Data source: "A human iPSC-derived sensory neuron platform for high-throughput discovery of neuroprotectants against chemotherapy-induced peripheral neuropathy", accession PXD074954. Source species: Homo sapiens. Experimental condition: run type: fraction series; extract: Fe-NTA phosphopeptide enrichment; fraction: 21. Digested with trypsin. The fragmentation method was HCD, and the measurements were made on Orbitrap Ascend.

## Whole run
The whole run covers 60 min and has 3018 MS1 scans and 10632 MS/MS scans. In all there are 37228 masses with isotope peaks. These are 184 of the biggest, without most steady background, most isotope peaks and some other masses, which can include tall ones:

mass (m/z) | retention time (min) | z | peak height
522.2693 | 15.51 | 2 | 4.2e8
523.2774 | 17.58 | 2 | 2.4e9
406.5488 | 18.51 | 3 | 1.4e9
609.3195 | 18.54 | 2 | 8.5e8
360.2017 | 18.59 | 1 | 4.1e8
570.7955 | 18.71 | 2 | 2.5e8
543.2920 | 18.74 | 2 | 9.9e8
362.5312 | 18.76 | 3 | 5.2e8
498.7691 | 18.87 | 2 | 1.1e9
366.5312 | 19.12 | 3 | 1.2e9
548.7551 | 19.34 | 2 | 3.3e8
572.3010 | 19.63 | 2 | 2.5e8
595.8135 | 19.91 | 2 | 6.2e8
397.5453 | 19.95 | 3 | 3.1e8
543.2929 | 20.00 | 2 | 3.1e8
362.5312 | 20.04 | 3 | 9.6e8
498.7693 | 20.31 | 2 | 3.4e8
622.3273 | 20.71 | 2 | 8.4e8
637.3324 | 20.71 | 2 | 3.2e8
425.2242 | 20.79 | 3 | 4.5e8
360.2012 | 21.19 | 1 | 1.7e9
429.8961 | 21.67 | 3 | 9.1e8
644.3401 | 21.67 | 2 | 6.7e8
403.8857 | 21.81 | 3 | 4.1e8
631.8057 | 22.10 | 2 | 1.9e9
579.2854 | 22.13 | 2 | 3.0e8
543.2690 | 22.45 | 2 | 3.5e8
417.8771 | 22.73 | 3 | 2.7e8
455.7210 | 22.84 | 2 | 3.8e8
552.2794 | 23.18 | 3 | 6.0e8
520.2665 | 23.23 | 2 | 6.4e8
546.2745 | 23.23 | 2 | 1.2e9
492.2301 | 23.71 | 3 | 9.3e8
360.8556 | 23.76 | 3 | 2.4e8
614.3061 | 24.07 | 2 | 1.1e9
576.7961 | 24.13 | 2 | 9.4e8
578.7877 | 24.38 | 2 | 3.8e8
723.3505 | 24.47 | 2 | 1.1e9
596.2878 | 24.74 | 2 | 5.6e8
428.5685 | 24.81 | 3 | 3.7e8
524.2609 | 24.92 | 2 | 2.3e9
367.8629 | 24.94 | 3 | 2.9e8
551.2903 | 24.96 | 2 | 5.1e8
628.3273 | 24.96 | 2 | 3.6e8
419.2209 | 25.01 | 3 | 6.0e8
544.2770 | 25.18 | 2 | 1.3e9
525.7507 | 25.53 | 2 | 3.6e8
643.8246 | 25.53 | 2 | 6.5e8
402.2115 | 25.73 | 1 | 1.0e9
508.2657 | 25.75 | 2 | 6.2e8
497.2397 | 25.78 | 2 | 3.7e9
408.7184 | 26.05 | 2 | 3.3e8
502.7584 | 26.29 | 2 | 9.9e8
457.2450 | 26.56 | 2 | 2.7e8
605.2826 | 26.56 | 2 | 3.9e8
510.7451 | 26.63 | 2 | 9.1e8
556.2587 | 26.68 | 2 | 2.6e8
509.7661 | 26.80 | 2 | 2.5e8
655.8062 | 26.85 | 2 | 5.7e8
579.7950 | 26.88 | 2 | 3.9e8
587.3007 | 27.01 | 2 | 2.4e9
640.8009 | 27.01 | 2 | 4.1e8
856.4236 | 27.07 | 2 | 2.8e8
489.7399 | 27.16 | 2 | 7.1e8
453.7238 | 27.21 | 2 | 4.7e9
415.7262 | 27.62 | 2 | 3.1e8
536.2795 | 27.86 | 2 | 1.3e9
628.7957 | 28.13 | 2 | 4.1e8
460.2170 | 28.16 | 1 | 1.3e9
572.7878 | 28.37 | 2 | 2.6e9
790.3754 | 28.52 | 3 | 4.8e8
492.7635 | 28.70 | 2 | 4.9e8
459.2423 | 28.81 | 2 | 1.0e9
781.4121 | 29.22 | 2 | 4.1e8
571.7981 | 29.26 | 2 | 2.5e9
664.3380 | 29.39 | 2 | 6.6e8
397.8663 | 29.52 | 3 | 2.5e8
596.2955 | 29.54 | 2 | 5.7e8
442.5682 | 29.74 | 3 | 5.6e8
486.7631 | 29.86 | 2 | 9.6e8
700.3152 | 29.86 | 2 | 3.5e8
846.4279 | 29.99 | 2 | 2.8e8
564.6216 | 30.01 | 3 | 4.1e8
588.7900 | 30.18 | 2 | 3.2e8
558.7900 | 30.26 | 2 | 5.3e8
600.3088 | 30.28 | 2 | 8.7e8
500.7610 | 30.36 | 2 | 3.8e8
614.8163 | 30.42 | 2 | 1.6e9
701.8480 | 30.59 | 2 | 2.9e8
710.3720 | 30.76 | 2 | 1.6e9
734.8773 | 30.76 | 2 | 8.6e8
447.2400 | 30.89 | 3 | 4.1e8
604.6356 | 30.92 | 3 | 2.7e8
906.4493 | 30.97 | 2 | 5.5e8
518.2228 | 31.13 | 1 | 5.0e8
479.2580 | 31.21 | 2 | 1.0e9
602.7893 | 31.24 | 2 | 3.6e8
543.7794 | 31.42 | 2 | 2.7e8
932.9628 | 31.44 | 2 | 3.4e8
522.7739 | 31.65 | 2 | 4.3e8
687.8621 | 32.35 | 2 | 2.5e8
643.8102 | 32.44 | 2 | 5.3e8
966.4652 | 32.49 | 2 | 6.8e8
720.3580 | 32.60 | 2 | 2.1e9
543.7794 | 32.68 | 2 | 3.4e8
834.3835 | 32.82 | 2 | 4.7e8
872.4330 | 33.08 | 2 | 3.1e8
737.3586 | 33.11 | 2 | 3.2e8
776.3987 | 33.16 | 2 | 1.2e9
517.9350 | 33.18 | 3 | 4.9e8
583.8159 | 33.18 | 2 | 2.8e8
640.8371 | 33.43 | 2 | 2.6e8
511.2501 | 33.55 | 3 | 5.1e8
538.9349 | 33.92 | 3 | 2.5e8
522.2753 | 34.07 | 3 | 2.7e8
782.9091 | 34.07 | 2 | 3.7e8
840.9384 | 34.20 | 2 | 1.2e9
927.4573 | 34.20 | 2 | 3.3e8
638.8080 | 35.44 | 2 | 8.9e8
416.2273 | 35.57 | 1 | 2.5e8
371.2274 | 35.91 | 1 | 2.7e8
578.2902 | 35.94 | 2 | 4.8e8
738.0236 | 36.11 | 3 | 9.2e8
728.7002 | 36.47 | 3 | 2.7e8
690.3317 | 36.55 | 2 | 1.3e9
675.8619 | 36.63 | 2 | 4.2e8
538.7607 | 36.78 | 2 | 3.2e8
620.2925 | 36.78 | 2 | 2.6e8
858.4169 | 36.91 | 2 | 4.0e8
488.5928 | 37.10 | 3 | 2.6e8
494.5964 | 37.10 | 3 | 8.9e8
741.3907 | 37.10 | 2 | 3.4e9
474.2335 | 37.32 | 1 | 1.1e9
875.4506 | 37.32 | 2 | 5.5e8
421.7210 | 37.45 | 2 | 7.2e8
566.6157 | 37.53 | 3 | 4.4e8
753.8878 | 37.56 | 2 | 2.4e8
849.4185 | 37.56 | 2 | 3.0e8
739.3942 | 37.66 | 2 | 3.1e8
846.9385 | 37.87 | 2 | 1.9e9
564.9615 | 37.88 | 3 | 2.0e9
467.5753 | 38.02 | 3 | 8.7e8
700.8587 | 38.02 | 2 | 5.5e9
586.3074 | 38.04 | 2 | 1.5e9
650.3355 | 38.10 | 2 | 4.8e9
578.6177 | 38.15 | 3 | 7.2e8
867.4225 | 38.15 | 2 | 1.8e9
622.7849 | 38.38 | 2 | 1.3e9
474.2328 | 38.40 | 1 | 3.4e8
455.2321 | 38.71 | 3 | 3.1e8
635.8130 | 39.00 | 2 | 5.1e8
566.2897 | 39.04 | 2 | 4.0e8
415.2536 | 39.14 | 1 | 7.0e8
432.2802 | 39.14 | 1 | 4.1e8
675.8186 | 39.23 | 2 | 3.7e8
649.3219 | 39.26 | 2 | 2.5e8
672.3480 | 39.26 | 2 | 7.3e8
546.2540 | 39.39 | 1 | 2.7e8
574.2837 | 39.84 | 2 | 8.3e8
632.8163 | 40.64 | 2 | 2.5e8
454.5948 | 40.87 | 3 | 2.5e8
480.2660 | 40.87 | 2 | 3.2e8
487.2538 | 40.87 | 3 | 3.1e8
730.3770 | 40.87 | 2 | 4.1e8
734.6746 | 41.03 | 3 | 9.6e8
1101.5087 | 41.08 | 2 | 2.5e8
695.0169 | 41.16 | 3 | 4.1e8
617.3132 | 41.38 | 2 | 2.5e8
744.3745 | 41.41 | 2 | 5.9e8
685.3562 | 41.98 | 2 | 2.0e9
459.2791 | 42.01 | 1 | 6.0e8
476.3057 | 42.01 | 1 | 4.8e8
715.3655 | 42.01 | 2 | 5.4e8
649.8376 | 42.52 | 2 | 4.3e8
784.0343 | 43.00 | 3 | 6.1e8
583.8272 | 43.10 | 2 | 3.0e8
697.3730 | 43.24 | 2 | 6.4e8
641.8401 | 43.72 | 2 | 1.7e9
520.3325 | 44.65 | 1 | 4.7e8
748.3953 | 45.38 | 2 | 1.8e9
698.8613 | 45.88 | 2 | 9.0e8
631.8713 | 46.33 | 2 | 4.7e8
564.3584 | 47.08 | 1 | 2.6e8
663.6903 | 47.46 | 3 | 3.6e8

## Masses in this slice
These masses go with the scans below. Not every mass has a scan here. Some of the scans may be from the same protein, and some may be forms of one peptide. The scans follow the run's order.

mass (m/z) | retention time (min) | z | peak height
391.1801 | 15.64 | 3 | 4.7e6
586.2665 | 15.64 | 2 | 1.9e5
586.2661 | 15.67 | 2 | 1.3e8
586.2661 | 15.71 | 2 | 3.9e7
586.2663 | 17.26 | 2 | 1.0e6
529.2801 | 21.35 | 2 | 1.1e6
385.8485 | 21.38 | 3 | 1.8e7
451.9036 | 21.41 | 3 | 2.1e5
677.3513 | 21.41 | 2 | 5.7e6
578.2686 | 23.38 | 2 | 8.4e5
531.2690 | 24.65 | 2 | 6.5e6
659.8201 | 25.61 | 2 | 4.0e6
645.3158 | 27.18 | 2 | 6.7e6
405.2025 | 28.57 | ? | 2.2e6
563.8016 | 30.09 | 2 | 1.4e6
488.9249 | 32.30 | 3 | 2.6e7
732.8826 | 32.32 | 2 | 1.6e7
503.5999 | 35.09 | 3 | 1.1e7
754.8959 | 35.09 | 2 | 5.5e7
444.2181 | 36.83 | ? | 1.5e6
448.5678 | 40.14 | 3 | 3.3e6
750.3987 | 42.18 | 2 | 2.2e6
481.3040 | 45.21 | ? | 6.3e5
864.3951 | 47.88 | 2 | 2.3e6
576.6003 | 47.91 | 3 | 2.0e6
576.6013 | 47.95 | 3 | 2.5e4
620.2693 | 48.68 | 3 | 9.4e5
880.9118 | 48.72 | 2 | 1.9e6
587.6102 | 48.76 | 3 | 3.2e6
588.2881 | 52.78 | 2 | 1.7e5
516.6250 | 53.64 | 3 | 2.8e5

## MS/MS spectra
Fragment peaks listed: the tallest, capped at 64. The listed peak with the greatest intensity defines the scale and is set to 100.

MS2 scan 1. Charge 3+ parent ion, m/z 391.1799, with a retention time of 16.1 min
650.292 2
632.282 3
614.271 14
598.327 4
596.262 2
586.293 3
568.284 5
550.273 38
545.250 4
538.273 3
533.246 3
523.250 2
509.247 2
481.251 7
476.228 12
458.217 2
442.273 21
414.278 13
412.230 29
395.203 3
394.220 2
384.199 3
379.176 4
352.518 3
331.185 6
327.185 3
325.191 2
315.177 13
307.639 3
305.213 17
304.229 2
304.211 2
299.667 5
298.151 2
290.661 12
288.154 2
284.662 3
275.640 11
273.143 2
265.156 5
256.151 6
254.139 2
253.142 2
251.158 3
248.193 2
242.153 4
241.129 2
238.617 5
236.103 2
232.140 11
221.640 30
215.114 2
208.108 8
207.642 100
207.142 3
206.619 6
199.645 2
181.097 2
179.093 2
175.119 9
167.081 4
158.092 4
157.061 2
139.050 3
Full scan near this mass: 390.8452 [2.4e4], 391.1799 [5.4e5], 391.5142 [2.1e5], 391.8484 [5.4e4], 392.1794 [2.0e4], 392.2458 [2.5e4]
Ranked matches:
#1 [TMTpro]-HSS[Phospho]PM[Oxidation]GR: 85%
#2 [TMTpro]-HS[Phospho]SPM[Oxidation]GR: 10%
Protein: CAP-Gly domain-containing linker protein 2 (CLIP2, Q9UDT6)
Ion assignments, assuming the first:
m/z 221.640: b1^2
m/z 412.230: y4-64
m/z 442.273: b1
m/z 305.213: cleaved tag
m/z 414.278: a1
m/z 315.177: y3-64
m/z 476.228: y4
m/z 232.140: y2
m/z 175.119: y1
m/z 206.619: y4-64^2
m/z 256.151: b2-18^2
m/z 238.617: y4^2
m/z 299.667: b3-98^2
m/z 265.156: b2^2
m/z 379.176: y3
m/z 158.092: y1-17
m/z 598.327: b3-98
m/z 545.250: y5-98
m/z 632.282: y6-98
m/z 215.114: y2-17
m/z 458.217: y4-18

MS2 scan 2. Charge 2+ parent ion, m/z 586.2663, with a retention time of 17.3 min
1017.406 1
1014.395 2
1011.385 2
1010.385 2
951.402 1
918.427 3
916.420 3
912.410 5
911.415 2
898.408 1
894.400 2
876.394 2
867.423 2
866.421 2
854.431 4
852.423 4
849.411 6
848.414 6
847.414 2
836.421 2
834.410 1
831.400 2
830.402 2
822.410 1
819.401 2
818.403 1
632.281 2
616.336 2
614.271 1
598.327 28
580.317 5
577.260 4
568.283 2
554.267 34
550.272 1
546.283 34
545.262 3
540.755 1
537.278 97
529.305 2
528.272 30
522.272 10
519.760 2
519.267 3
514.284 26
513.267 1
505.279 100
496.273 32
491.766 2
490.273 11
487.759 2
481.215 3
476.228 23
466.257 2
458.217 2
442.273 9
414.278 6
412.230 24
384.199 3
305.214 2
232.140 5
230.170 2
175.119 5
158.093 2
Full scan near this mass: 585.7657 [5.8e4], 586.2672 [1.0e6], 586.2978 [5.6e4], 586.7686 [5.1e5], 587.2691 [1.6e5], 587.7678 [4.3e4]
Same neutral mass as scan 1, at another charge. Recurring here: scan 1's b1, y1, y2 and y4.
Ranked matches:
#1 [TMTpro]-HSS[Phospho]PM[Oxidation]GR: 99%
Protein: CAP-Gly domain-containing linker protein 2 (CLIP2, Q9UDT6)
Ion assignments:
m/z 537.278: precursor-98^2
m/z 554.267: precursor-64^2
m/z 598.327: b3-98
m/z 412.230: y4-64
m/z 476.228: y4
m/z 442.273: b1
m/z 414.278: a1
m/z 232.140: y2
m/z 175.119: y1
m/z 577.260: precursor-18^2
m/z 458.217: y4-18
m/z 632.281: y6-98
m/z 529.305: b2
m/z 305.214: cleaved tag
m/z 876.394: b5-64
m/z 158.093: y1-17

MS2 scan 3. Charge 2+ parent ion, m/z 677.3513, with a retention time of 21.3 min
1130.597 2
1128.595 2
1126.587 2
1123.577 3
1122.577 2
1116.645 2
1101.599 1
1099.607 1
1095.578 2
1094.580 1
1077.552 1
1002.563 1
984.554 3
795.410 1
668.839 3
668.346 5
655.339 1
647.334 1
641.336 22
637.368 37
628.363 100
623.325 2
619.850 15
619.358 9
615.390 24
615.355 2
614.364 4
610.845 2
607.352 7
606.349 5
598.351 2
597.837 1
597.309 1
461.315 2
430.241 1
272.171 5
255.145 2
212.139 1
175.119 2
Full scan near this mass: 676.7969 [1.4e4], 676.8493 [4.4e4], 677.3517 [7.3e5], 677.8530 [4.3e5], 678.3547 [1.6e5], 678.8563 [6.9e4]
Ranked matches:
#1 [TMTpro]-RAT[Phospho]PNGTPR: 99%
Protein: Ras-related GTP-binding protein D (RRAGD, Q9NQL2)
Ion assignments:
m/z 628.363: precursor-98^2
m/z 615.390: b3-98
m/z 641.336: y6
m/z 668.346: precursor-18^2
m/z 272.171: y2
m/z 984.554: b7-98
m/z 668.839: precursor-17^2
m/z 175.119: y1
m/z 255.145: y2-17
m/z 461.315: b1
m/z 623.325: y6-18
m/z 795.410: y8-98
m/z 430.241: y4

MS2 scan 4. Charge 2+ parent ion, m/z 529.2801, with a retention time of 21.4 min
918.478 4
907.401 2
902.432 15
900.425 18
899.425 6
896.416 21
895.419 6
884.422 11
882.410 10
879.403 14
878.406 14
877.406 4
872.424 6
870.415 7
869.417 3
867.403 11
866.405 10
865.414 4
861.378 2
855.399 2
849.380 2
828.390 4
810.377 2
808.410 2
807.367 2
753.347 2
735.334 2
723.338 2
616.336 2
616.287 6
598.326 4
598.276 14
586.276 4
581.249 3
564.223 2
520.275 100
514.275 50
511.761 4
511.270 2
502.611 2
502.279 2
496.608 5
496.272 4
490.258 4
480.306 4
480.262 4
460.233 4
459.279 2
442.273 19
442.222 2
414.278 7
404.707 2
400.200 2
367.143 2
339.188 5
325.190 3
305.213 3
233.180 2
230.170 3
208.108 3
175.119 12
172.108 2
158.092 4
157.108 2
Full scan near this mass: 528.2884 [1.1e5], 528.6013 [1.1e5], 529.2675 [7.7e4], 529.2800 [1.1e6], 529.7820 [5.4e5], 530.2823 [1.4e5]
Ranked matches:
#1 [TMTpro]-HS[Dehydrated]SPMGR: 35%
#2 [TMTpro]-HSS[Dehydrated]PMGR: 35%
Protein: CAP-Gly domain-containing linker protein 2 (CLIP2, Q9UDT6), if the peptide is right
Ion assignments, assuming the first:
m/z 520.275: precursor-18^2
m/z 442.273: b1
m/z 598.276: y6-18
m/z 175.119: y1
m/z 414.278: a1
m/z 616.287: y6
m/z 339.188: b4-18^2
m/z 460.233: y4
m/z 158.092: y1-17
m/z 598.326: b3
m/z 305.213: cleaved tag
m/z 157.108: y1-18
m/z 404.707: b5-18^2
m/z 442.222: b6^2
m/z 808.410: b5-18

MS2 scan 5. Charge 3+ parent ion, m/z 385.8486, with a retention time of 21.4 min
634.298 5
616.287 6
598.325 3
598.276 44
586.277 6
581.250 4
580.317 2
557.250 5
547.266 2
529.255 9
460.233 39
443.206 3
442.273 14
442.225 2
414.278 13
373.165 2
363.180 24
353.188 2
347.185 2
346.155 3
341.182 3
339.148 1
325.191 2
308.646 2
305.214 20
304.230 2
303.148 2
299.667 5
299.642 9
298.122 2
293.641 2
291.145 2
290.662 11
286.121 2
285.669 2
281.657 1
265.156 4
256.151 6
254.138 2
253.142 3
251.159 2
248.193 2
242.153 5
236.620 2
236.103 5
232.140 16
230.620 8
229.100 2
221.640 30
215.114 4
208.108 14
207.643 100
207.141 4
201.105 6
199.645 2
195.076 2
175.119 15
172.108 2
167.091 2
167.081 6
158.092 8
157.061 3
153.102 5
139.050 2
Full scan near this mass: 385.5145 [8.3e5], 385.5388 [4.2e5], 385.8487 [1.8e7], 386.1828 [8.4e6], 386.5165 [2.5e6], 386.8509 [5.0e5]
Against scan 1, the neutral mass is about 15.99 Da lighter. Shared peaks include that scan's b1, b1^2, b2^2, y1 and y2. Moved by the same mass, divided by the ion's charge: that scan's y3 to 363.180, y4 to 460.233, y4^2 to 230.620.
Ranked matches:
#1 [TMTpro]-HSS[Phospho]PMGR: 50%
#2 [TMTpro]-HS[Phospho]SPMGR: 50%
Protein: CAP-Gly domain-containing linker protein 2 (CLIP2, Q9UDT6)
Ion assignments, assuming the first:
m/z 460.233: y4
m/z 221.640: b1^2
m/z 363.180: y3
m/z 305.214: cleaved tag
m/z 232.140: y2
m/z 175.119: y1
m/z 442.273: b1
m/z 414.278: a1
m/z 529.255: y5-98
m/z 158.092: y1-17
m/z 230.620: y4^2
m/z 256.151: b2-18^2
m/z 616.287: y6-98
m/z 201.105: int PM-28
m/z 299.667: b3-98^2
m/z 215.114: y2-17
m/z 265.156: b2^2
m/z 443.206: y4-17
m/z 346.155: y3-17
m/z 598.325: b3-98
m/z 308.646: y6-98^2
m/z 442.225: b6-98^2
m/z 229.100: int PM
m/z 286.121: int PMG
m/z 353.188: precursor-98^3

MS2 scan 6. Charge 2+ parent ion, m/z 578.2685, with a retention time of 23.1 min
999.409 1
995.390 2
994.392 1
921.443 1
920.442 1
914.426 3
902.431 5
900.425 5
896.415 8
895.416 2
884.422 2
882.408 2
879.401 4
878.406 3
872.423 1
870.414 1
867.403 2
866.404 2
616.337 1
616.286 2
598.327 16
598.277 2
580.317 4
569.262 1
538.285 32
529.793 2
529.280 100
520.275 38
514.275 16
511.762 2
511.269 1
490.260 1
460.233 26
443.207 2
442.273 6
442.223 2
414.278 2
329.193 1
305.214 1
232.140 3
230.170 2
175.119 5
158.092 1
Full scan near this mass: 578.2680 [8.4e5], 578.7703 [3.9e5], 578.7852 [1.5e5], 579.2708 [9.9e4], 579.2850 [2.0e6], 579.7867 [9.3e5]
Relative to scan 1, the neutral mass is about 16.00 Da lighter. Recurring here: that scan's b1, y1 and y2. Shifted by that mass: that scan's y4 to 460.233.
Ranked matches:
#1 [TMTpro]-HSS[Phospho]PMGR: 90%
#2 [TMTpro]-HS[Phospho]SPMGR: 10%
Protein: CAP-Gly domain-containing linker protein 2 (CLIP2, Q9UDT6)
Ion assignments, assuming the first:
m/z 529.280: precursor-98^2
m/z 460.233: y4
m/z 598.327: b3-98
m/z 442.273: b1
m/z 175.119: y1
m/z 232.140: y2
m/z 414.278: a1
m/z 616.286: y6-98
m/z 442.223: b6-98^2
m/z 443.207: y4-17
m/z 305.214: cleaved tag
m/z 569.262: precursor-18^2
m/z 158.092: y1-17

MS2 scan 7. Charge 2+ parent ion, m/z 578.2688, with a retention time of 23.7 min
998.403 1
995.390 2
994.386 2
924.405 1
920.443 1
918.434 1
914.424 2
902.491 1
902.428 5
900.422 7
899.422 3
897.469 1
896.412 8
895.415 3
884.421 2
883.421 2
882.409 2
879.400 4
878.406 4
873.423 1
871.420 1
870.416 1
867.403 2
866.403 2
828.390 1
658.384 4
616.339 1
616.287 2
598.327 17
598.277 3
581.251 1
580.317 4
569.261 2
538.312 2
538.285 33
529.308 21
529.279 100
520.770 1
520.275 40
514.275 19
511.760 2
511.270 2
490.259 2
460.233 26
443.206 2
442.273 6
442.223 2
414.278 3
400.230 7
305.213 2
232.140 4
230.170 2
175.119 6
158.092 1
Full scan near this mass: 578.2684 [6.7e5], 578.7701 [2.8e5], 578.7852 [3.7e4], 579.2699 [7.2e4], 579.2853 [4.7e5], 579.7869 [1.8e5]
Same precursor as scan 6. The peaks in common include scan 6's b1, y1, y2 and y4.
Ranked matches:
#1 [TMTpro]-HSS[Phospho]PMGR: 98%
Protein: CAP-Gly domain-containing linker protein 2 (CLIP2, Q9UDT6)
Ion assignments:
m/z 529.279: precursor-98^2
m/z 460.233: y4
m/z 529.308: b2
m/z 598.327: b3-98
m/z 442.273: b1
m/z 175.119: y1
m/z 232.140: y2
m/z 414.278: a1
m/z 616.287: y6-98
m/z 305.213: cleaved tag
m/z 443.206: y4-17
m/z 442.223: b6-98^2
m/z 569.261: precursor-18^2
m/z 158.092: y1-17
m/z 924.405: b5

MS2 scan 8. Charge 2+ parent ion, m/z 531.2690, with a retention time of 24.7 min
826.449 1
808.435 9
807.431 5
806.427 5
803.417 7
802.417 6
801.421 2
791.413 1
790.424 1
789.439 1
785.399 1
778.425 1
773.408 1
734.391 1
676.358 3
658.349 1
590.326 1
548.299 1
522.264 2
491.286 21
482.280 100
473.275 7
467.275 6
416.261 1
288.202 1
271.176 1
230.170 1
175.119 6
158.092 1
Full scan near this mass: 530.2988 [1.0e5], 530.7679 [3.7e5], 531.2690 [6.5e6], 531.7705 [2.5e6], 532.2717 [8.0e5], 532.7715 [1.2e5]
Ranked matches:
#1 [TMTpro]-S[Phospho]SSGALR: 80%
Protein: DNA (cytosine-5)-methyltransferase 1 (DNMT1, P26358), if the peptide is right
Ion assignments:
m/z 482.280: precursor-98^2
m/z 175.119: y1
m/z 676.358: b5-98
m/z 522.264: precursor-18^2
m/z 590.326: y6
m/z 158.092: y1-17
m/z 548.299: b3-98
m/z 416.261: y4
m/z 288.202: y2
m/z 271.176: y2-17
m/z 789.439: b6-98

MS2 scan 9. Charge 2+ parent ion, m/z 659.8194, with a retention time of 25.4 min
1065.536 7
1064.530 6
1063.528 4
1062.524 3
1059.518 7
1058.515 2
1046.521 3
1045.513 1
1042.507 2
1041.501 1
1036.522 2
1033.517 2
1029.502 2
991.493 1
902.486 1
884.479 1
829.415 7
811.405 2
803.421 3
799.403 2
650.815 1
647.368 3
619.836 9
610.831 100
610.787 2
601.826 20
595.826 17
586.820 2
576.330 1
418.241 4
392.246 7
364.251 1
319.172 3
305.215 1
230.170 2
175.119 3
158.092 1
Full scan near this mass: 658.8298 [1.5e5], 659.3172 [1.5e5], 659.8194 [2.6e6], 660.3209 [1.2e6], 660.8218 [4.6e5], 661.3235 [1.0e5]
Ranked matches:
#1 [TMTpro]-SPSASS[Phospho]VGSR: 55%
#2 [TMTpro]-SPSAS[Phospho]SVGSR: 40%
Protein: Transcription intermediary factor 1-alpha (TRIM24, O15164)
Ion assignments, assuming the first:
m/z 610.831: precursor-98^2
m/z 392.246: b1
m/z 829.415: y9-98
m/z 418.241: y4
m/z 803.421: b6-98
m/z 175.119: y1
m/z 647.368: b4
m/z 319.172: y3
m/z 576.330: b3
m/z 650.815: precursor-18^2
m/z 364.251: a1
m/z 158.092: y1-17
m/z 305.215: cleaved tag
m/z 902.486: b7-98

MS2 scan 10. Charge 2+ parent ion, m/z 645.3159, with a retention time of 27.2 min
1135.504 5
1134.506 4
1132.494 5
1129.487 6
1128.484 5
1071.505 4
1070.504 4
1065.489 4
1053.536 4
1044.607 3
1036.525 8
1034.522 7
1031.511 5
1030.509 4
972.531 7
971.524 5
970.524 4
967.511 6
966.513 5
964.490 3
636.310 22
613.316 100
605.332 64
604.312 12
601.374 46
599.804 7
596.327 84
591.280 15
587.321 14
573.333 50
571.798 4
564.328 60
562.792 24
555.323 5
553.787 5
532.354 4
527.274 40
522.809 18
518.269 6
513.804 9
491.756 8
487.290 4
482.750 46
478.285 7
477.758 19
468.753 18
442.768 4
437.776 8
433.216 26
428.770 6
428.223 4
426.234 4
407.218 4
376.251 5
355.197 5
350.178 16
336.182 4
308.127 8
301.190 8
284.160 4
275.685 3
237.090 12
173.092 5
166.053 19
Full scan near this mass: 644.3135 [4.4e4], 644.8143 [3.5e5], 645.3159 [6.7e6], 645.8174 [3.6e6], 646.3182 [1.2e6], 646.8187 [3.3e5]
Ranked matches:
#1 [TMTpro]-ARS[Phospho]PSVAAM[Oxidation]: 99%
Protein: Isoform 2 of 3-mercaptopyruvate sulfurtransferase (MPST, P25325-2)
Ion assignments:
m/z 613.316: precursor-64^2
m/z 596.327: precursor-98^2
m/z 482.750: b6-18^2
m/z 601.374: b3-98
m/z 527.274: b7^2
m/z 433.216: b5-18^2
m/z 562.792: b8^2
m/z 636.310: precursor-18^2
m/z 166.053: y1
m/z 591.280: y6
m/z 237.090: y2
m/z 513.804: b8-98^2
m/z 308.127: y3
m/z 491.756: b6^2
m/z 478.285: b7-98^2
m/z 518.269: b7-18^2
m/z 376.251: b1
m/z 355.197: int PSVA
m/z 553.787: b8-18^2
m/z 173.092: y2-64
m/z 1053.536: b7
m/z 426.234: int PSVAA
m/z 284.160: int PSV
m/z 442.768: b6-98^2
m/z 532.354: b2
m/z 964.490: b6-18

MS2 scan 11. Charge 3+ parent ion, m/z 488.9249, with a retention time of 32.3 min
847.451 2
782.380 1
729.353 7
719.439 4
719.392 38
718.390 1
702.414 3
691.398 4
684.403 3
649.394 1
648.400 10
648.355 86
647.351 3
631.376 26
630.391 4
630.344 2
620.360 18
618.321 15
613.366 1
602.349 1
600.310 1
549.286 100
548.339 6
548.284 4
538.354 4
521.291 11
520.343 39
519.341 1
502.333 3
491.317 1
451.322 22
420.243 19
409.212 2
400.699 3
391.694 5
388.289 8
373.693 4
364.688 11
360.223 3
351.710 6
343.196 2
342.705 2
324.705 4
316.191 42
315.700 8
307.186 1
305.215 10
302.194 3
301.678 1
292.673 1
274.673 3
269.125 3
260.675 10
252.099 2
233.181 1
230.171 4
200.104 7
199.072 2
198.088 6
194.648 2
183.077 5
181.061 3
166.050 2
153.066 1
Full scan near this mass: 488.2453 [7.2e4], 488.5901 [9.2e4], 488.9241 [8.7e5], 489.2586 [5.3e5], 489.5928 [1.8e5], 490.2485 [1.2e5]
Ranked matches:
#1 [TMTpro]-DEVAQS[Phospho]K[TMTpro]: 99%
Protein: Ankyrin repeat domain-containing protein 6 (ANKRD6, Q9Y2G4)
Ion assignments:
m/z 549.286: b2
m/z 648.355: b3
m/z 520.343: y2-98
m/z 719.392: b4
m/z 451.322: y1
m/z 420.243: b1
m/z 620.360: a3
m/z 618.321: y2
m/z 521.291: a2
m/z 364.688: y3-18^2
m/z 648.400: y3-98
m/z 305.215: cleaved tag
m/z 260.675: y2-98^2
m/z 729.353: y3-17
m/z 200.104: int AQ
m/z 719.439: y4-98
m/z 691.398: a4
m/z 373.693: y3^2
m/z 324.705: y3-98^2
m/z 400.699: y4-17^2
m/z 360.223: y4-98^2
m/z 630.344: b3-18
m/z 409.212: y4^2
m/z 847.451: b5
m/z 600.310: y2-18

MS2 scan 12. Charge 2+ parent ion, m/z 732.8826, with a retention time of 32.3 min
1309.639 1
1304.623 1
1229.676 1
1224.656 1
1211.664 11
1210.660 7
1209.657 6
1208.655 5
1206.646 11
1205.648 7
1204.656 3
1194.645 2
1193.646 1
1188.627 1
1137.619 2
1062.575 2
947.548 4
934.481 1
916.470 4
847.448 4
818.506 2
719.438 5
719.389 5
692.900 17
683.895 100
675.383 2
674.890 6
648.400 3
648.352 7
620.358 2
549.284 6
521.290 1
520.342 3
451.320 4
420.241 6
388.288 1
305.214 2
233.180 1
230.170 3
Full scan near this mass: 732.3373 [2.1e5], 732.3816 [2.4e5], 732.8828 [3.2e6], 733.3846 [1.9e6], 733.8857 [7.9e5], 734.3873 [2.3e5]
The same neutral mass as scan 11, in a different charge state and at about the same time. The peaks in common include scan 11's b1, b2, b3, b4, b5 and y1.
Ranked matches:
#1 [TMTpro]-DEVAQS[Phospho]K[TMTpro]: 99%
Protein: Ankyrin repeat domain-containing protein 6 (ANKRD6, Q9Y2G4)
Ion assignments:
m/z 683.895: precursor-98^2
m/z 648.352: b3
m/z 420.241: b1
m/z 549.284: b2
m/z 719.389: b4
m/z 719.438: y4-98
m/z 451.320: y1
m/z 847.448: b5
m/z 947.548: y6-98
m/z 520.342: y2-98
m/z 648.400: y3-98
m/z 305.214: cleaved tag
m/z 818.506: y5-98
m/z 620.358: a3
m/z 521.290: a2

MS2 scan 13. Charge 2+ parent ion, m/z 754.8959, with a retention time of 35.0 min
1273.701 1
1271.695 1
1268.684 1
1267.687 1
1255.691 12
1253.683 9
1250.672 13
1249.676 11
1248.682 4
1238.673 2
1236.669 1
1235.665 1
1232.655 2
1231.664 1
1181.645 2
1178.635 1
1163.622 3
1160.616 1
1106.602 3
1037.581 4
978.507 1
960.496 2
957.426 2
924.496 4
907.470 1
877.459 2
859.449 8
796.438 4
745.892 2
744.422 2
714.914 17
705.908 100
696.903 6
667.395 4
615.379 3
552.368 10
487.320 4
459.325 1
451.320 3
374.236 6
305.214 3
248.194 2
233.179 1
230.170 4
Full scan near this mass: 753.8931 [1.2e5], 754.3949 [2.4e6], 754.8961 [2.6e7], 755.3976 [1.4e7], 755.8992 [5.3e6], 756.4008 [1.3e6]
Ranked matches:
#1 [TMTpro]-S[Phospho]IQEDTK[TMTpro]: 99%
Protein: EH domain-binding protein 1 (EHBP1, Q8NDI1)
Ion assignments:
m/z 705.908: precursor-98^2
m/z 552.368: y2
m/z 859.449: b5-98
m/z 796.438: y4
m/z 924.496: y5
m/z 1037.581: y6
m/z 667.395: y3
m/z 487.320: b2-98
m/z 451.320: y1
m/z 305.214: cleaved tag
m/z 615.379: b3-98
m/z 744.422: b4-98
m/z 745.892: precursor-18^2
m/z 960.496: b6-98
m/z 957.426: b5
m/z 907.470: y5-17

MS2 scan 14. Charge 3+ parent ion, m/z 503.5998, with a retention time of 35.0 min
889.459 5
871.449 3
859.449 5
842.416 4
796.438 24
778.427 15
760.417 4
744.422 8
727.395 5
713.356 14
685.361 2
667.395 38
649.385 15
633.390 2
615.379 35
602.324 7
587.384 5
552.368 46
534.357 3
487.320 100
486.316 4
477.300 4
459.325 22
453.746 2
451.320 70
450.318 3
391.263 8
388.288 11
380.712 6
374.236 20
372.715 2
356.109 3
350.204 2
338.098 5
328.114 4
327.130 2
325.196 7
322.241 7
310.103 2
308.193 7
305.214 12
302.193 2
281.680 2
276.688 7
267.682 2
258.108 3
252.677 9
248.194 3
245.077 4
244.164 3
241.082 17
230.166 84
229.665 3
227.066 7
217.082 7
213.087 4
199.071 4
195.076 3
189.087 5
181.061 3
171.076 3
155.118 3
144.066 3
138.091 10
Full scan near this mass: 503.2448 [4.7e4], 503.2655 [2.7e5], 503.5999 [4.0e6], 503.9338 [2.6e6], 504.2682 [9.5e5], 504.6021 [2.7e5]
The same neutral mass as scan 13, in a different charge state and at about the same time. Shared peaks include scan 13's y1, y2, y3 and y4.
Ranked matches:
#1 [TMTpro]-S[Phospho]IQEDTK[TMTpro]: 99%
Protein: EH domain-binding protein 1 (EHBP1, Q8NDI1)
Ion assignments:
m/z 487.320: b2-98
m/z 451.320: y1
m/z 552.368: y2
m/z 667.395: y3
m/z 615.379: b3-98
m/z 796.438: y4
m/z 649.385: y3-18
m/z 778.427: y4-18
m/z 713.356: b3
m/z 305.214: cleaved tag
m/z 744.422: b4-98
m/z 227.066: int ED-18
m/z 276.688: y2^2
m/z 325.196: y3-18^2
m/z 217.082: int DT
m/z 859.449: b5-98
m/z 189.087: int DT-28
m/z 199.071: int DT-18
m/z 245.077: int ED
m/z 258.108: int QE
m/z 534.357: y2-18
m/z 267.682: y2-18^2
m/z 453.746: y5-18^2
m/z 685.361: a3

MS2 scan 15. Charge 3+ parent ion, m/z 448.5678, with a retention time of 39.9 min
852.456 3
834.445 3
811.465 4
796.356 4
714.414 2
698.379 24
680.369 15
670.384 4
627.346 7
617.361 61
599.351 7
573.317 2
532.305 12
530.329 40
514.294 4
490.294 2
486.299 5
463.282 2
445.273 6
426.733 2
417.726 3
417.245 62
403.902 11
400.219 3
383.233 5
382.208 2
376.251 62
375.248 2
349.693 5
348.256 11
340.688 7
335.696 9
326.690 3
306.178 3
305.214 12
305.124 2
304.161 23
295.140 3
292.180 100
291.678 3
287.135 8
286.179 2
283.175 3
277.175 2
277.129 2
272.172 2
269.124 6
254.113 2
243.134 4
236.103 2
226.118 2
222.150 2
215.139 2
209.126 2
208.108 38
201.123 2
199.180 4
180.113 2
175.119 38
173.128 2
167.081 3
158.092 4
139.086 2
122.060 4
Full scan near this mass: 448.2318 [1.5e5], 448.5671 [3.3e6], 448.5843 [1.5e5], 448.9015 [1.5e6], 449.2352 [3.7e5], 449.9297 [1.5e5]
Ranked matches:
#1 [TMTpro]-ASS[Phospho]PSLIER: 95%
Protein: Uncharacterized protein C1orf226 (C1orf226, A1L170)
Ion assignments:
m/z 417.245: y3
m/z 376.251: b1
m/z 617.361: y5
m/z 530.329: y4
m/z 175.119: y1
m/z 304.161: y2
m/z 305.214: cleaved tag
m/z 532.305: b3-98
m/z 348.256: a1
m/z 287.135: y2-17
m/z 599.351: y5-18
m/z 445.273: b2-18
m/z 796.356: b5-18
m/z 158.092: y1-17
m/z 243.134: int IE
m/z 400.219: y3-17
m/z 173.128: int SL-28
m/z 714.414: y6
m/z 463.282: b2
m/z 215.139: int IE-28
m/z 209.126: y3^2
m/z 201.123: int SL

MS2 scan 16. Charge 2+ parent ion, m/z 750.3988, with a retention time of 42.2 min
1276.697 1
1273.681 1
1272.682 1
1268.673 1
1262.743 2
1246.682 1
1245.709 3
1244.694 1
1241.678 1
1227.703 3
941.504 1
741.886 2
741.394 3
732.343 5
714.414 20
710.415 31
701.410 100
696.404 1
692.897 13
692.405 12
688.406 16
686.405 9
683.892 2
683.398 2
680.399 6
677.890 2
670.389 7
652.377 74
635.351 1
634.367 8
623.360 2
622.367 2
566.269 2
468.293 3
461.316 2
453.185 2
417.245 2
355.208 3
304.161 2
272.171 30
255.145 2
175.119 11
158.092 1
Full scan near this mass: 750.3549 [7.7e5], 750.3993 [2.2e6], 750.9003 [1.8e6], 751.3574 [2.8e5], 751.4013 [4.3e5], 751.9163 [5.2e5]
Against scan 15, this peptide measures about 156.10 Da heavier. Recurring here: that scan's y1, y2, y3 and y6.
Ranked matches:
#1 [TMTpro]-RASS[Phospho]PSLIER: 95%
Protein: Uncharacterized protein C1orf226 (C1orf226, A1L170)
Ion assignments:
m/z 701.410: precursor-98^2
m/z 714.414: y6
m/z 688.406: b4-98
m/z 175.119: y1
m/z 741.394: precursor-18^2
m/z 1227.703: b9-98
m/z 741.886: precursor-17^2
m/z 461.316: b1
m/z 304.161: y2
m/z 417.245: y3
m/z 696.404: y6-18
m/z 158.092: y1-17
m/z 941.504: y9-98

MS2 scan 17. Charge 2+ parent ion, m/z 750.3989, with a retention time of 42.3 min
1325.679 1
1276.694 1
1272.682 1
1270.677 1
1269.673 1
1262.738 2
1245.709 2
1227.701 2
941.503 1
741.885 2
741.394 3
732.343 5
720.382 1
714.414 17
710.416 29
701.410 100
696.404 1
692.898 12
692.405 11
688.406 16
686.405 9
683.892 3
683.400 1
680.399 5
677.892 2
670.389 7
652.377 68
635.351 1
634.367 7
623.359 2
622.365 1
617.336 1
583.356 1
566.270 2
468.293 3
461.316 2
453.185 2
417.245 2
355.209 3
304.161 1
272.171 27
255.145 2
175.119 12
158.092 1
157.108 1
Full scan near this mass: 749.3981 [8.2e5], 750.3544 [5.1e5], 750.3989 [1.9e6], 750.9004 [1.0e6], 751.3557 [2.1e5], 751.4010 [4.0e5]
Same precursor as scan 16 and at about the same time. The peaks in common include scan 16's b1, y1, y2, y3 and y6.
Ranked matches:
#1 [TMTpro]-RASS[Phospho]PSLIER: 95%
Protein: Uncharacterized protein C1orf226 (C1orf226, A1L170)
Ion assignments:
m/z 701.410: precursor-98^2
m/z 714.414: y6
m/z 688.406: b4-98
m/z 175.119: y1
m/z 741.394: precursor-18^2
m/z 1227.701: b9-98
m/z 461.316: b1
m/z 741.885: precursor-17^2
m/z 417.245: y3
m/z 304.161: y2
m/z 941.503: y9-98
m/z 1325.679: b9
m/z 696.404: y6-18
m/z 158.092: y1-17
m/z 157.108: y1-18

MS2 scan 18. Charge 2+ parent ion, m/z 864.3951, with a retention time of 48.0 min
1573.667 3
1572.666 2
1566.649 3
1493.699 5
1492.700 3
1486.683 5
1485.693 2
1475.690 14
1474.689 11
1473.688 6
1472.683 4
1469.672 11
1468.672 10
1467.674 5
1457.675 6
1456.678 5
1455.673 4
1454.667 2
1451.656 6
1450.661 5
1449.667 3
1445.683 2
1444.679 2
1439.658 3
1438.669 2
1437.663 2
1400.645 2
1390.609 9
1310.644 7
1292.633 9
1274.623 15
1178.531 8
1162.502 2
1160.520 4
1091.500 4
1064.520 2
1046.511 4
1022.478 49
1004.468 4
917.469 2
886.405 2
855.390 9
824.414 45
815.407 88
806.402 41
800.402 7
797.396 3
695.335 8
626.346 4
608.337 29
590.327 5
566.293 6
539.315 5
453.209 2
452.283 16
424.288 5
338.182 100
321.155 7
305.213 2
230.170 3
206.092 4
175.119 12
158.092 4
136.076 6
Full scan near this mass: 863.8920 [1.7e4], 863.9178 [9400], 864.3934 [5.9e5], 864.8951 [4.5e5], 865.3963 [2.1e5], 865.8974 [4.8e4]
Ranked matches:
#1 [TMTpro]-FSS[Phospho]PTEELDYR: 99%
Protein: Transforming acidic coiled-coil-containing protein 2 (TACC2, O95359)
Ion assignments:
m/z 338.182: y2
m/z 815.407: precursor-98^2
m/z 1022.478: y8
m/z 608.337: b3-98
m/z 452.283: b1
m/z 175.119: y1
m/z 1292.633: b9-98
m/z 1390.609: b9
m/z 855.390: precursor-18^2
m/z 695.335: y5
m/z 1178.531: y10-98
m/z 321.155: y2-17
m/z 136.076: imm Y
m/z 566.293: y4
m/z 424.288: a1
m/z 539.315: b2
m/z 1091.500: y9-98
m/z 1004.468: y8-18
m/z 158.092: y1-17
m/z 1162.502: b7
m/z 453.209: y3
m/z 305.213: cleaved tag
m/z 1064.520: b7-98
m/z 886.405: b5-18

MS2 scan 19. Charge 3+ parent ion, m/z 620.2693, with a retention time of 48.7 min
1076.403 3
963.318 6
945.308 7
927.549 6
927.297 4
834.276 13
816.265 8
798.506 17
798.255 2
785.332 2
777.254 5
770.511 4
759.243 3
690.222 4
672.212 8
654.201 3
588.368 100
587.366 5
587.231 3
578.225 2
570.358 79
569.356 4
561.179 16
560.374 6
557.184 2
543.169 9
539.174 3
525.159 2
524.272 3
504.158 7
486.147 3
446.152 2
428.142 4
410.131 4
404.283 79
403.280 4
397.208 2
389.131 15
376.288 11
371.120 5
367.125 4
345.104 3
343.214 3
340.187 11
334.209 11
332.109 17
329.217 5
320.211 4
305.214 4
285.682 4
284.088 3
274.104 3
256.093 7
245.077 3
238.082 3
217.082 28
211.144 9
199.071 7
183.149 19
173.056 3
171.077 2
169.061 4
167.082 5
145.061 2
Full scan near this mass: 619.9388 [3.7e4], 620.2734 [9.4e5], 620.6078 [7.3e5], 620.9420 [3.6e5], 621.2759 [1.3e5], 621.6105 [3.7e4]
Ranked matches:
#1 [TMTpro]-VPSPLEGSEGDGDT[Phospho]D: 98%
Protein: Pseudouridylate synthase 1 homolog (PUS1, Q9Y606)
Ion assignments:
m/z 588.368: b3
m/z 404.283: b1
m/z 570.358: b3-18
m/z 217.082: y2-98
m/z 183.149: int PL-28
m/z 798.506: b5
m/z 332.109: y3-98
m/z 561.179: y6-98
m/z 389.131: y4-98
m/z 834.276: y9-98
m/z 340.187: int PLE
m/z 376.288: a1
m/z 211.144: int PL
m/z 256.093: int EGS-18
m/z 504.158: y5-98
m/z 963.318: y10-98
m/z 927.549: b6
m/z 560.374: a3
m/z 777.254: y8-98
m/z 305.214: cleaved tag
m/z 690.222: y7-98
m/z 770.511: a5
m/z 345.104: int GDGD
m/z 274.104: int EGS
m/z 173.056: int GD
m/z 1076.403: y11-98
m/z 524.272: int PSPLE
m/z 397.208: int PLEG
m/z 145.061: int GS

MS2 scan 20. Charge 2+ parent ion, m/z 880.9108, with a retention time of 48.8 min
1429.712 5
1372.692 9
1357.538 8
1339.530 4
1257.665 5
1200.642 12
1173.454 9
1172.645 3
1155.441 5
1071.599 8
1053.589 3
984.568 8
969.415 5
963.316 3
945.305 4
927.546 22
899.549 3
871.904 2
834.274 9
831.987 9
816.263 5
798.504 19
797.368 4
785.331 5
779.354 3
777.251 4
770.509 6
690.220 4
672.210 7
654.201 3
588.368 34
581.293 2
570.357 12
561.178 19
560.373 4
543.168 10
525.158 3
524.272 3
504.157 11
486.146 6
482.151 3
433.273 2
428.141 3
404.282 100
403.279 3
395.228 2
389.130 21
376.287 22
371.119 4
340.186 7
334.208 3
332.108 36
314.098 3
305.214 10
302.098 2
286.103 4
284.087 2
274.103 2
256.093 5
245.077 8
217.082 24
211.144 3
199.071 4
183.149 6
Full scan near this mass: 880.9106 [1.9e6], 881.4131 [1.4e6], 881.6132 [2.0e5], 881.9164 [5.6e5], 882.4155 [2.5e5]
Compared with scan 19, this peptide measures about 97.98 Da lighter. Recurring here: scan 19's b1, b3, b5 and b6.
Ranked matches:
#1 [TMTpro]-VPSPLEGSEGDGDT[Dehydrated]D: 75%
#2 [TMTpro]-VPSPLEGSEGDGDTD[Dehydrated]: 15%
Protein: Pseudouridylate synthase 1 homolog (PUS1, Q9Y606)
Ion assignments, assuming the first:
m/z 404.282: b1
m/z 332.108: y3
m/z 588.368: b3
m/z 217.082: y2
m/z 376.287: a1
m/z 927.546: b6
m/z 389.130: y4
m/z 798.504: b5
m/z 561.178: y6
m/z 1200.642: b9
m/z 570.357: b3-18
m/z 504.157: y5
m/z 543.168: y6-18
m/z 305.214: cleaved tag
m/z 1372.692: b11
m/z 1173.454: y12
m/z 834.274: y9
m/z 1071.599: b8
m/z 1357.538: y14
m/z 984.568: b7
m/z 340.186: int PLE
m/z 672.210: y7-18
m/z 770.509: a5
m/z 183.149: int PL-28
m/z 486.146: y5-18
m/z 1429.712: b12
m/z 1155.441: y12-18
m/z 256.093: int GDT[Dehydrated]
m/z 816.263: y9-18
m/z 1257.665: b10
m/z 199.071: y2-18
m/z 371.119: y4-18
m/z 560.373: a3
m/z 1339.530: y14-18
m/z 777.251: y8
m/z 945.305: y10-18
m/z 690.220: y7
m/z 524.272: int PSPLE
m/z 963.316: y10
m/z 1172.645: a9
m/z 211.144: int PL
m/z 899.549: a6
m/z 1053.589: b8-18
m/z 314.098: y3-18
m/z 581.293: int PSPLEG
m/z 871.904: precursor-18^2
m/z 284.087: int EGD-18
m/z 395.228: int PSPL
m/z 274.103: int EGS
m/z 302.098: int EGD

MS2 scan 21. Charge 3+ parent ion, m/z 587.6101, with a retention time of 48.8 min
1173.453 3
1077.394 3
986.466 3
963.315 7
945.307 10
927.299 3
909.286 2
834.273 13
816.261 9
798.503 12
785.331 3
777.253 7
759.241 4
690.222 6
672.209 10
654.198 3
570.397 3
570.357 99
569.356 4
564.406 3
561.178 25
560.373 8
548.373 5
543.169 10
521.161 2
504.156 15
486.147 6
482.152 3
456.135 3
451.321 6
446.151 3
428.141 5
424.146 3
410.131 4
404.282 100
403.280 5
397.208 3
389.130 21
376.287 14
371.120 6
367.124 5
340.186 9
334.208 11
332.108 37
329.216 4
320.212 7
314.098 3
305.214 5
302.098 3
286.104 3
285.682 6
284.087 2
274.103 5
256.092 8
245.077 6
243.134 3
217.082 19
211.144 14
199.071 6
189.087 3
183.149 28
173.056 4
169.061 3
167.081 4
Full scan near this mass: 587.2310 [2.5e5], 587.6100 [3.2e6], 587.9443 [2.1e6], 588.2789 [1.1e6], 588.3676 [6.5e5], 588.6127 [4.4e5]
Ranked matches:
#1 [TMTpro]-VPSPLEGSEGDGDT[Dehydrated]D: 75%
#2 [TMTpro]-VPSPLEGSEGDGDTD[Dehydrated]: 15%
Protein: Pseudouridylate synthase 1 homolog (PUS1, Q9Y606)
Ion assignments, assuming the first:
m/z 404.282: b1
m/z 570.357: b3-18
m/z 332.108: y3
m/z 183.149: int PL-28
m/z 561.178: y6
m/z 389.130: y4
m/z 217.082: y2
m/z 504.156: y5
m/z 211.144: int PL
m/z 376.287: a1
m/z 834.273: y9
m/z 798.503: b5
m/z 672.209: y7-18
m/z 543.169: y6-18
m/z 945.307: y10-18
m/z 340.186: int PLE
m/z 816.261: y9-18
m/z 560.373: a3
m/z 256.092: int GDT[Dehydrated]
m/z 777.253: y8
m/z 963.315: y10
m/z 371.120: y4-18
m/z 486.147: y5-18
m/z 690.222: y7
m/z 199.071: y2-18
m/z 274.103: int EGS
m/z 305.214: cleaved tag
m/z 759.241: y8-18
m/z 173.056: int GD
m/z 302.098: int EGD
m/z 1173.453: y12
m/z 243.134: int LE
m/z 397.208: int PLEG
m/z 314.098: y3-18
m/z 284.087: int EGD-18

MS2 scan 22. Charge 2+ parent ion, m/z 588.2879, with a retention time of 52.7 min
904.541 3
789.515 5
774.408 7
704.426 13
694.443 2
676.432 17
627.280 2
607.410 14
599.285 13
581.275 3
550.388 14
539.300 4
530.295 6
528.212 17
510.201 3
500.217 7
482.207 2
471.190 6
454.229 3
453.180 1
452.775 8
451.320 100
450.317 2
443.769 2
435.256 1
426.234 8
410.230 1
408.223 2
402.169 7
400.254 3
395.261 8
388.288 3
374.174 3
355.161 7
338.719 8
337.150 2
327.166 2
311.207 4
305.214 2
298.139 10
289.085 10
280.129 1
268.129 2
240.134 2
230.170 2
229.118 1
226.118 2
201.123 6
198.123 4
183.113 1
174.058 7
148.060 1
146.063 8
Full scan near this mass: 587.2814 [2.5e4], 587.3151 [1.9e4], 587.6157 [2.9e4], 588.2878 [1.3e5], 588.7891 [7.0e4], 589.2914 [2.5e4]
Ranked matches:
#1 [Acetyl]-MDLS[Phospho]GVK[TMTpro]: 80%
#2 [Acetyl]-MDIS[Phospho]GVK[TMTpro]: 20%
Protein: RNA-binding protein with serine-rich domain 1 (RNPS1, Q15287) (or a close relative)
Ion assignments, assuming the first:
m/z 451.320: y1
m/z 676.432: y4-98
m/z 528.212: b5-98
m/z 550.388: y2
m/z 607.410: y3
m/z 289.085: b2
m/z 146.063: a1
m/z 452.775: y6-98^2
m/z 395.261: y5-98^2
m/z 338.719: y4-98^2
m/z 402.169: b3
m/z 174.058: b1
m/z 774.408: y4
m/z 201.123: int DL-28
m/z 471.190: b4-98
m/z 789.515: y5-98
m/z 539.300: precursor-98^2
m/z 374.174: a3
m/z 904.541: y6-98
m/z 627.280: b6-98
m/z 305.214: cleaved tag
m/z 229.118: int DL

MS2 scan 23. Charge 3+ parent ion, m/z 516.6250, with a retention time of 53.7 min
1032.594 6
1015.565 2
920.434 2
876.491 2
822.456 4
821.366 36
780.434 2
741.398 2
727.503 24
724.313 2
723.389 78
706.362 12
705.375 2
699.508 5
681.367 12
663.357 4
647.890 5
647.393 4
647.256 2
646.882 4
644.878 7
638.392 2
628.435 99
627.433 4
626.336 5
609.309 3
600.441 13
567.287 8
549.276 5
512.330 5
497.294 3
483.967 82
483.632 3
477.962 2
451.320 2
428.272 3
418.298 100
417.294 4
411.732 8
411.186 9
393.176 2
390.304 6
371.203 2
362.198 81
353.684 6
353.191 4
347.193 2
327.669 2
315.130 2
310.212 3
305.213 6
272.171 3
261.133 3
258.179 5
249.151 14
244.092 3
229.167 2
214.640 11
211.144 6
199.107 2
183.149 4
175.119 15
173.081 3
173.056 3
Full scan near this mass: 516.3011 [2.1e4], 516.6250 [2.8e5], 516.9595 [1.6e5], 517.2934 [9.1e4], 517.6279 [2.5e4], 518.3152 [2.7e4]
Ranked matches:
#1 [TMTpro]-LPLVPES[Phospho]PRR: 99%
Protein: Zinc finger C3HC-type protein 1 (ZC3HC1, Q86WB0)
Ion assignments:
m/z 418.298: b1
m/z 628.435: b3
m/z 483.967: precursor-98^3
m/z 362.198: y6-98^2
m/z 723.389: y6-98
m/z 821.366: y6
m/z 727.503: b4
m/z 175.119: y1
m/z 249.151: y4-98^2
m/z 600.441: a3
m/z 214.640: y3^2
m/z 411.186: y6^2
m/z 411.732: y7-98^2
m/z 211.144: int PL
m/z 1032.594: y9-98
m/z 305.213: cleaved tag
m/z 390.304: a1
m/z 626.336: y5-98
m/z 699.508: a4
m/z 822.456: y7-98
m/z 183.149: int PL-28
m/z 497.294: y4-98
m/z 428.272: y3
m/z 310.212: int PLV
m/z 647.256: int PES[Phospho]PR
m/z 724.313: y5
m/z 638.392: b9-98^2
m/z 920.434: y7

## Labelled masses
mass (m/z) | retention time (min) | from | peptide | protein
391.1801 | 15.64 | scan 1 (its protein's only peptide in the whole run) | [TMTpro]-HSS[Phospho]PM[Oxidation]GR (site uncertain) | CLIP2 (rests on one peptide)
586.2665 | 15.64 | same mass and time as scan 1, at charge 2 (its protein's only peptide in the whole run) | [TMTpro]-HSS[Phospho]PM[Oxidation]GR (site uncertain) | CLIP2 (rests on one peptide)
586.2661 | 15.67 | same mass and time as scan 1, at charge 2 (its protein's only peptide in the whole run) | [TMTpro]-HSS[Phospho]PM[Oxidation]GR (site uncertain) | CLIP2 (rests on one peptide)
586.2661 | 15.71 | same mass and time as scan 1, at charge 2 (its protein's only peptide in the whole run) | [TMTpro]-HSS[Phospho]PM[Oxidation]GR (site uncertain) | CLIP2 (rests on one peptide)
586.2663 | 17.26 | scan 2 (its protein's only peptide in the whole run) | [TMTpro]-HSS[Phospho]PM[Oxidation]GR | CLIP2 (rests on one peptide)
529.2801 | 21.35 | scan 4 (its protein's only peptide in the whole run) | [TMTpro]-HS[Dehydrated]SPMGR (only a guess) | CLIP2, if the peptide is right (rests on one peptide)
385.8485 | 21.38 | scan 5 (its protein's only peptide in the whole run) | [TMTpro]-HSS[Phospho]PMGR (site uncertain) | CLIP2 (rests on one peptide)
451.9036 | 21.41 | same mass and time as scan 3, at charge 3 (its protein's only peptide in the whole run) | [TMTpro]-RAT[Phospho]PNGTPR | RRAGD (rests on one peptide)
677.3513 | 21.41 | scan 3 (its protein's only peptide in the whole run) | [TMTpro]-RAT[Phospho]PNGTPR | RRAGD (rests on one peptide)
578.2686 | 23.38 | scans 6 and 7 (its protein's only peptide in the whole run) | [TMTpro]-HSS[Phospho]PMGR | CLIP2 (rests on one peptide)
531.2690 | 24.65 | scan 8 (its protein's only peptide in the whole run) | [TMTpro]-S[Phospho]SSGALR (uncertain) | DNMT1, if the peptide is right (rests on one peptide)
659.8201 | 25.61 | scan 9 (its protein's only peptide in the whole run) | [TMTpro]-SPSASS[Phospho]VGSR (site uncertain) | TRIM24 (rests on one peptide)
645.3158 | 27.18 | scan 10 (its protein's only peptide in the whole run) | [TMTpro]-ARS[Phospho]PSVAAM[Oxidation] | MPST (rests on one peptide)
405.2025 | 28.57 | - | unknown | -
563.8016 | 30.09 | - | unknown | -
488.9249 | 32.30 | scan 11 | [TMTpro]-DEVAQS[Phospho]K[TMTpro] | ANKRD6
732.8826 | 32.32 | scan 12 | [TMTpro]-DEVAQS[Phospho]K[TMTpro] | ANKRD6
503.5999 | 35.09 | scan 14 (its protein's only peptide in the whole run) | [TMTpro]-S[Phospho]IQEDTK[TMTpro] | EHBP1 (rests on one peptide)
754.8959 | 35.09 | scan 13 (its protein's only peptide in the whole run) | [TMTpro]-S[Phospho]IQEDTK[TMTpro] | EHBP1 (rests on one peptide)
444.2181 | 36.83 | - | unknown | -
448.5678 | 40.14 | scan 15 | [TMTpro]-ASS[Phospho]PSLIER | C1orf226
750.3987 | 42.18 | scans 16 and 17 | [TMTpro]-RASS[Phospho]PSLIER | C1orf226
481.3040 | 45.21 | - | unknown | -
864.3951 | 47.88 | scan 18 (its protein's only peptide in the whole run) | [TMTpro]-FSS[Phospho]PTEELDYR | TACC2 (rests on one peptide)
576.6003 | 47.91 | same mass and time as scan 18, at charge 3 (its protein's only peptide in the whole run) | [TMTpro]-FSS[Phospho]PTEELDYR | TACC2 (rests on one peptide)
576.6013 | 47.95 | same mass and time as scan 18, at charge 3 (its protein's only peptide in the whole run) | [TMTpro]-FSS[Phospho]PTEELDYR | TACC2 (rests on one peptide)
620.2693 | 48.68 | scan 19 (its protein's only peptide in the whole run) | [TMTpro]-VPSPLEGSEGDGDT[Phospho]D | PUS1 (rests on one peptide)
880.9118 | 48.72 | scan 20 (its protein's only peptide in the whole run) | [TMTpro]-VPSPLEGSEGDGDT[Dehydrated]D (site uncertain) | PUS1 (rests on one peptide)
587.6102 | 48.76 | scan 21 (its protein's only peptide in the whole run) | [TMTpro]-VPSPLEGSEGDGDT[Dehydrated]D (site uncertain) | PUS1 (rests on one peptide)
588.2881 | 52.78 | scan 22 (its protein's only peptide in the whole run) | [Acetyl]-MDLS[Phospho]GVK[TMTpro] (I or L uncertain) | RNPS1 (or a close relative) (rests on one peptide)
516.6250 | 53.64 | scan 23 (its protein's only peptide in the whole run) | [TMTpro]-LPLVPES[Phospho]PRR | ZC3HC1 (rests on one peptide)

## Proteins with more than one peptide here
- Scans 15, 16 and 17: 2 peptides of Uncharacterized protein C1orf226 (C1orf226, A1L170). These scans cover residues 220-229 of its 272 residues.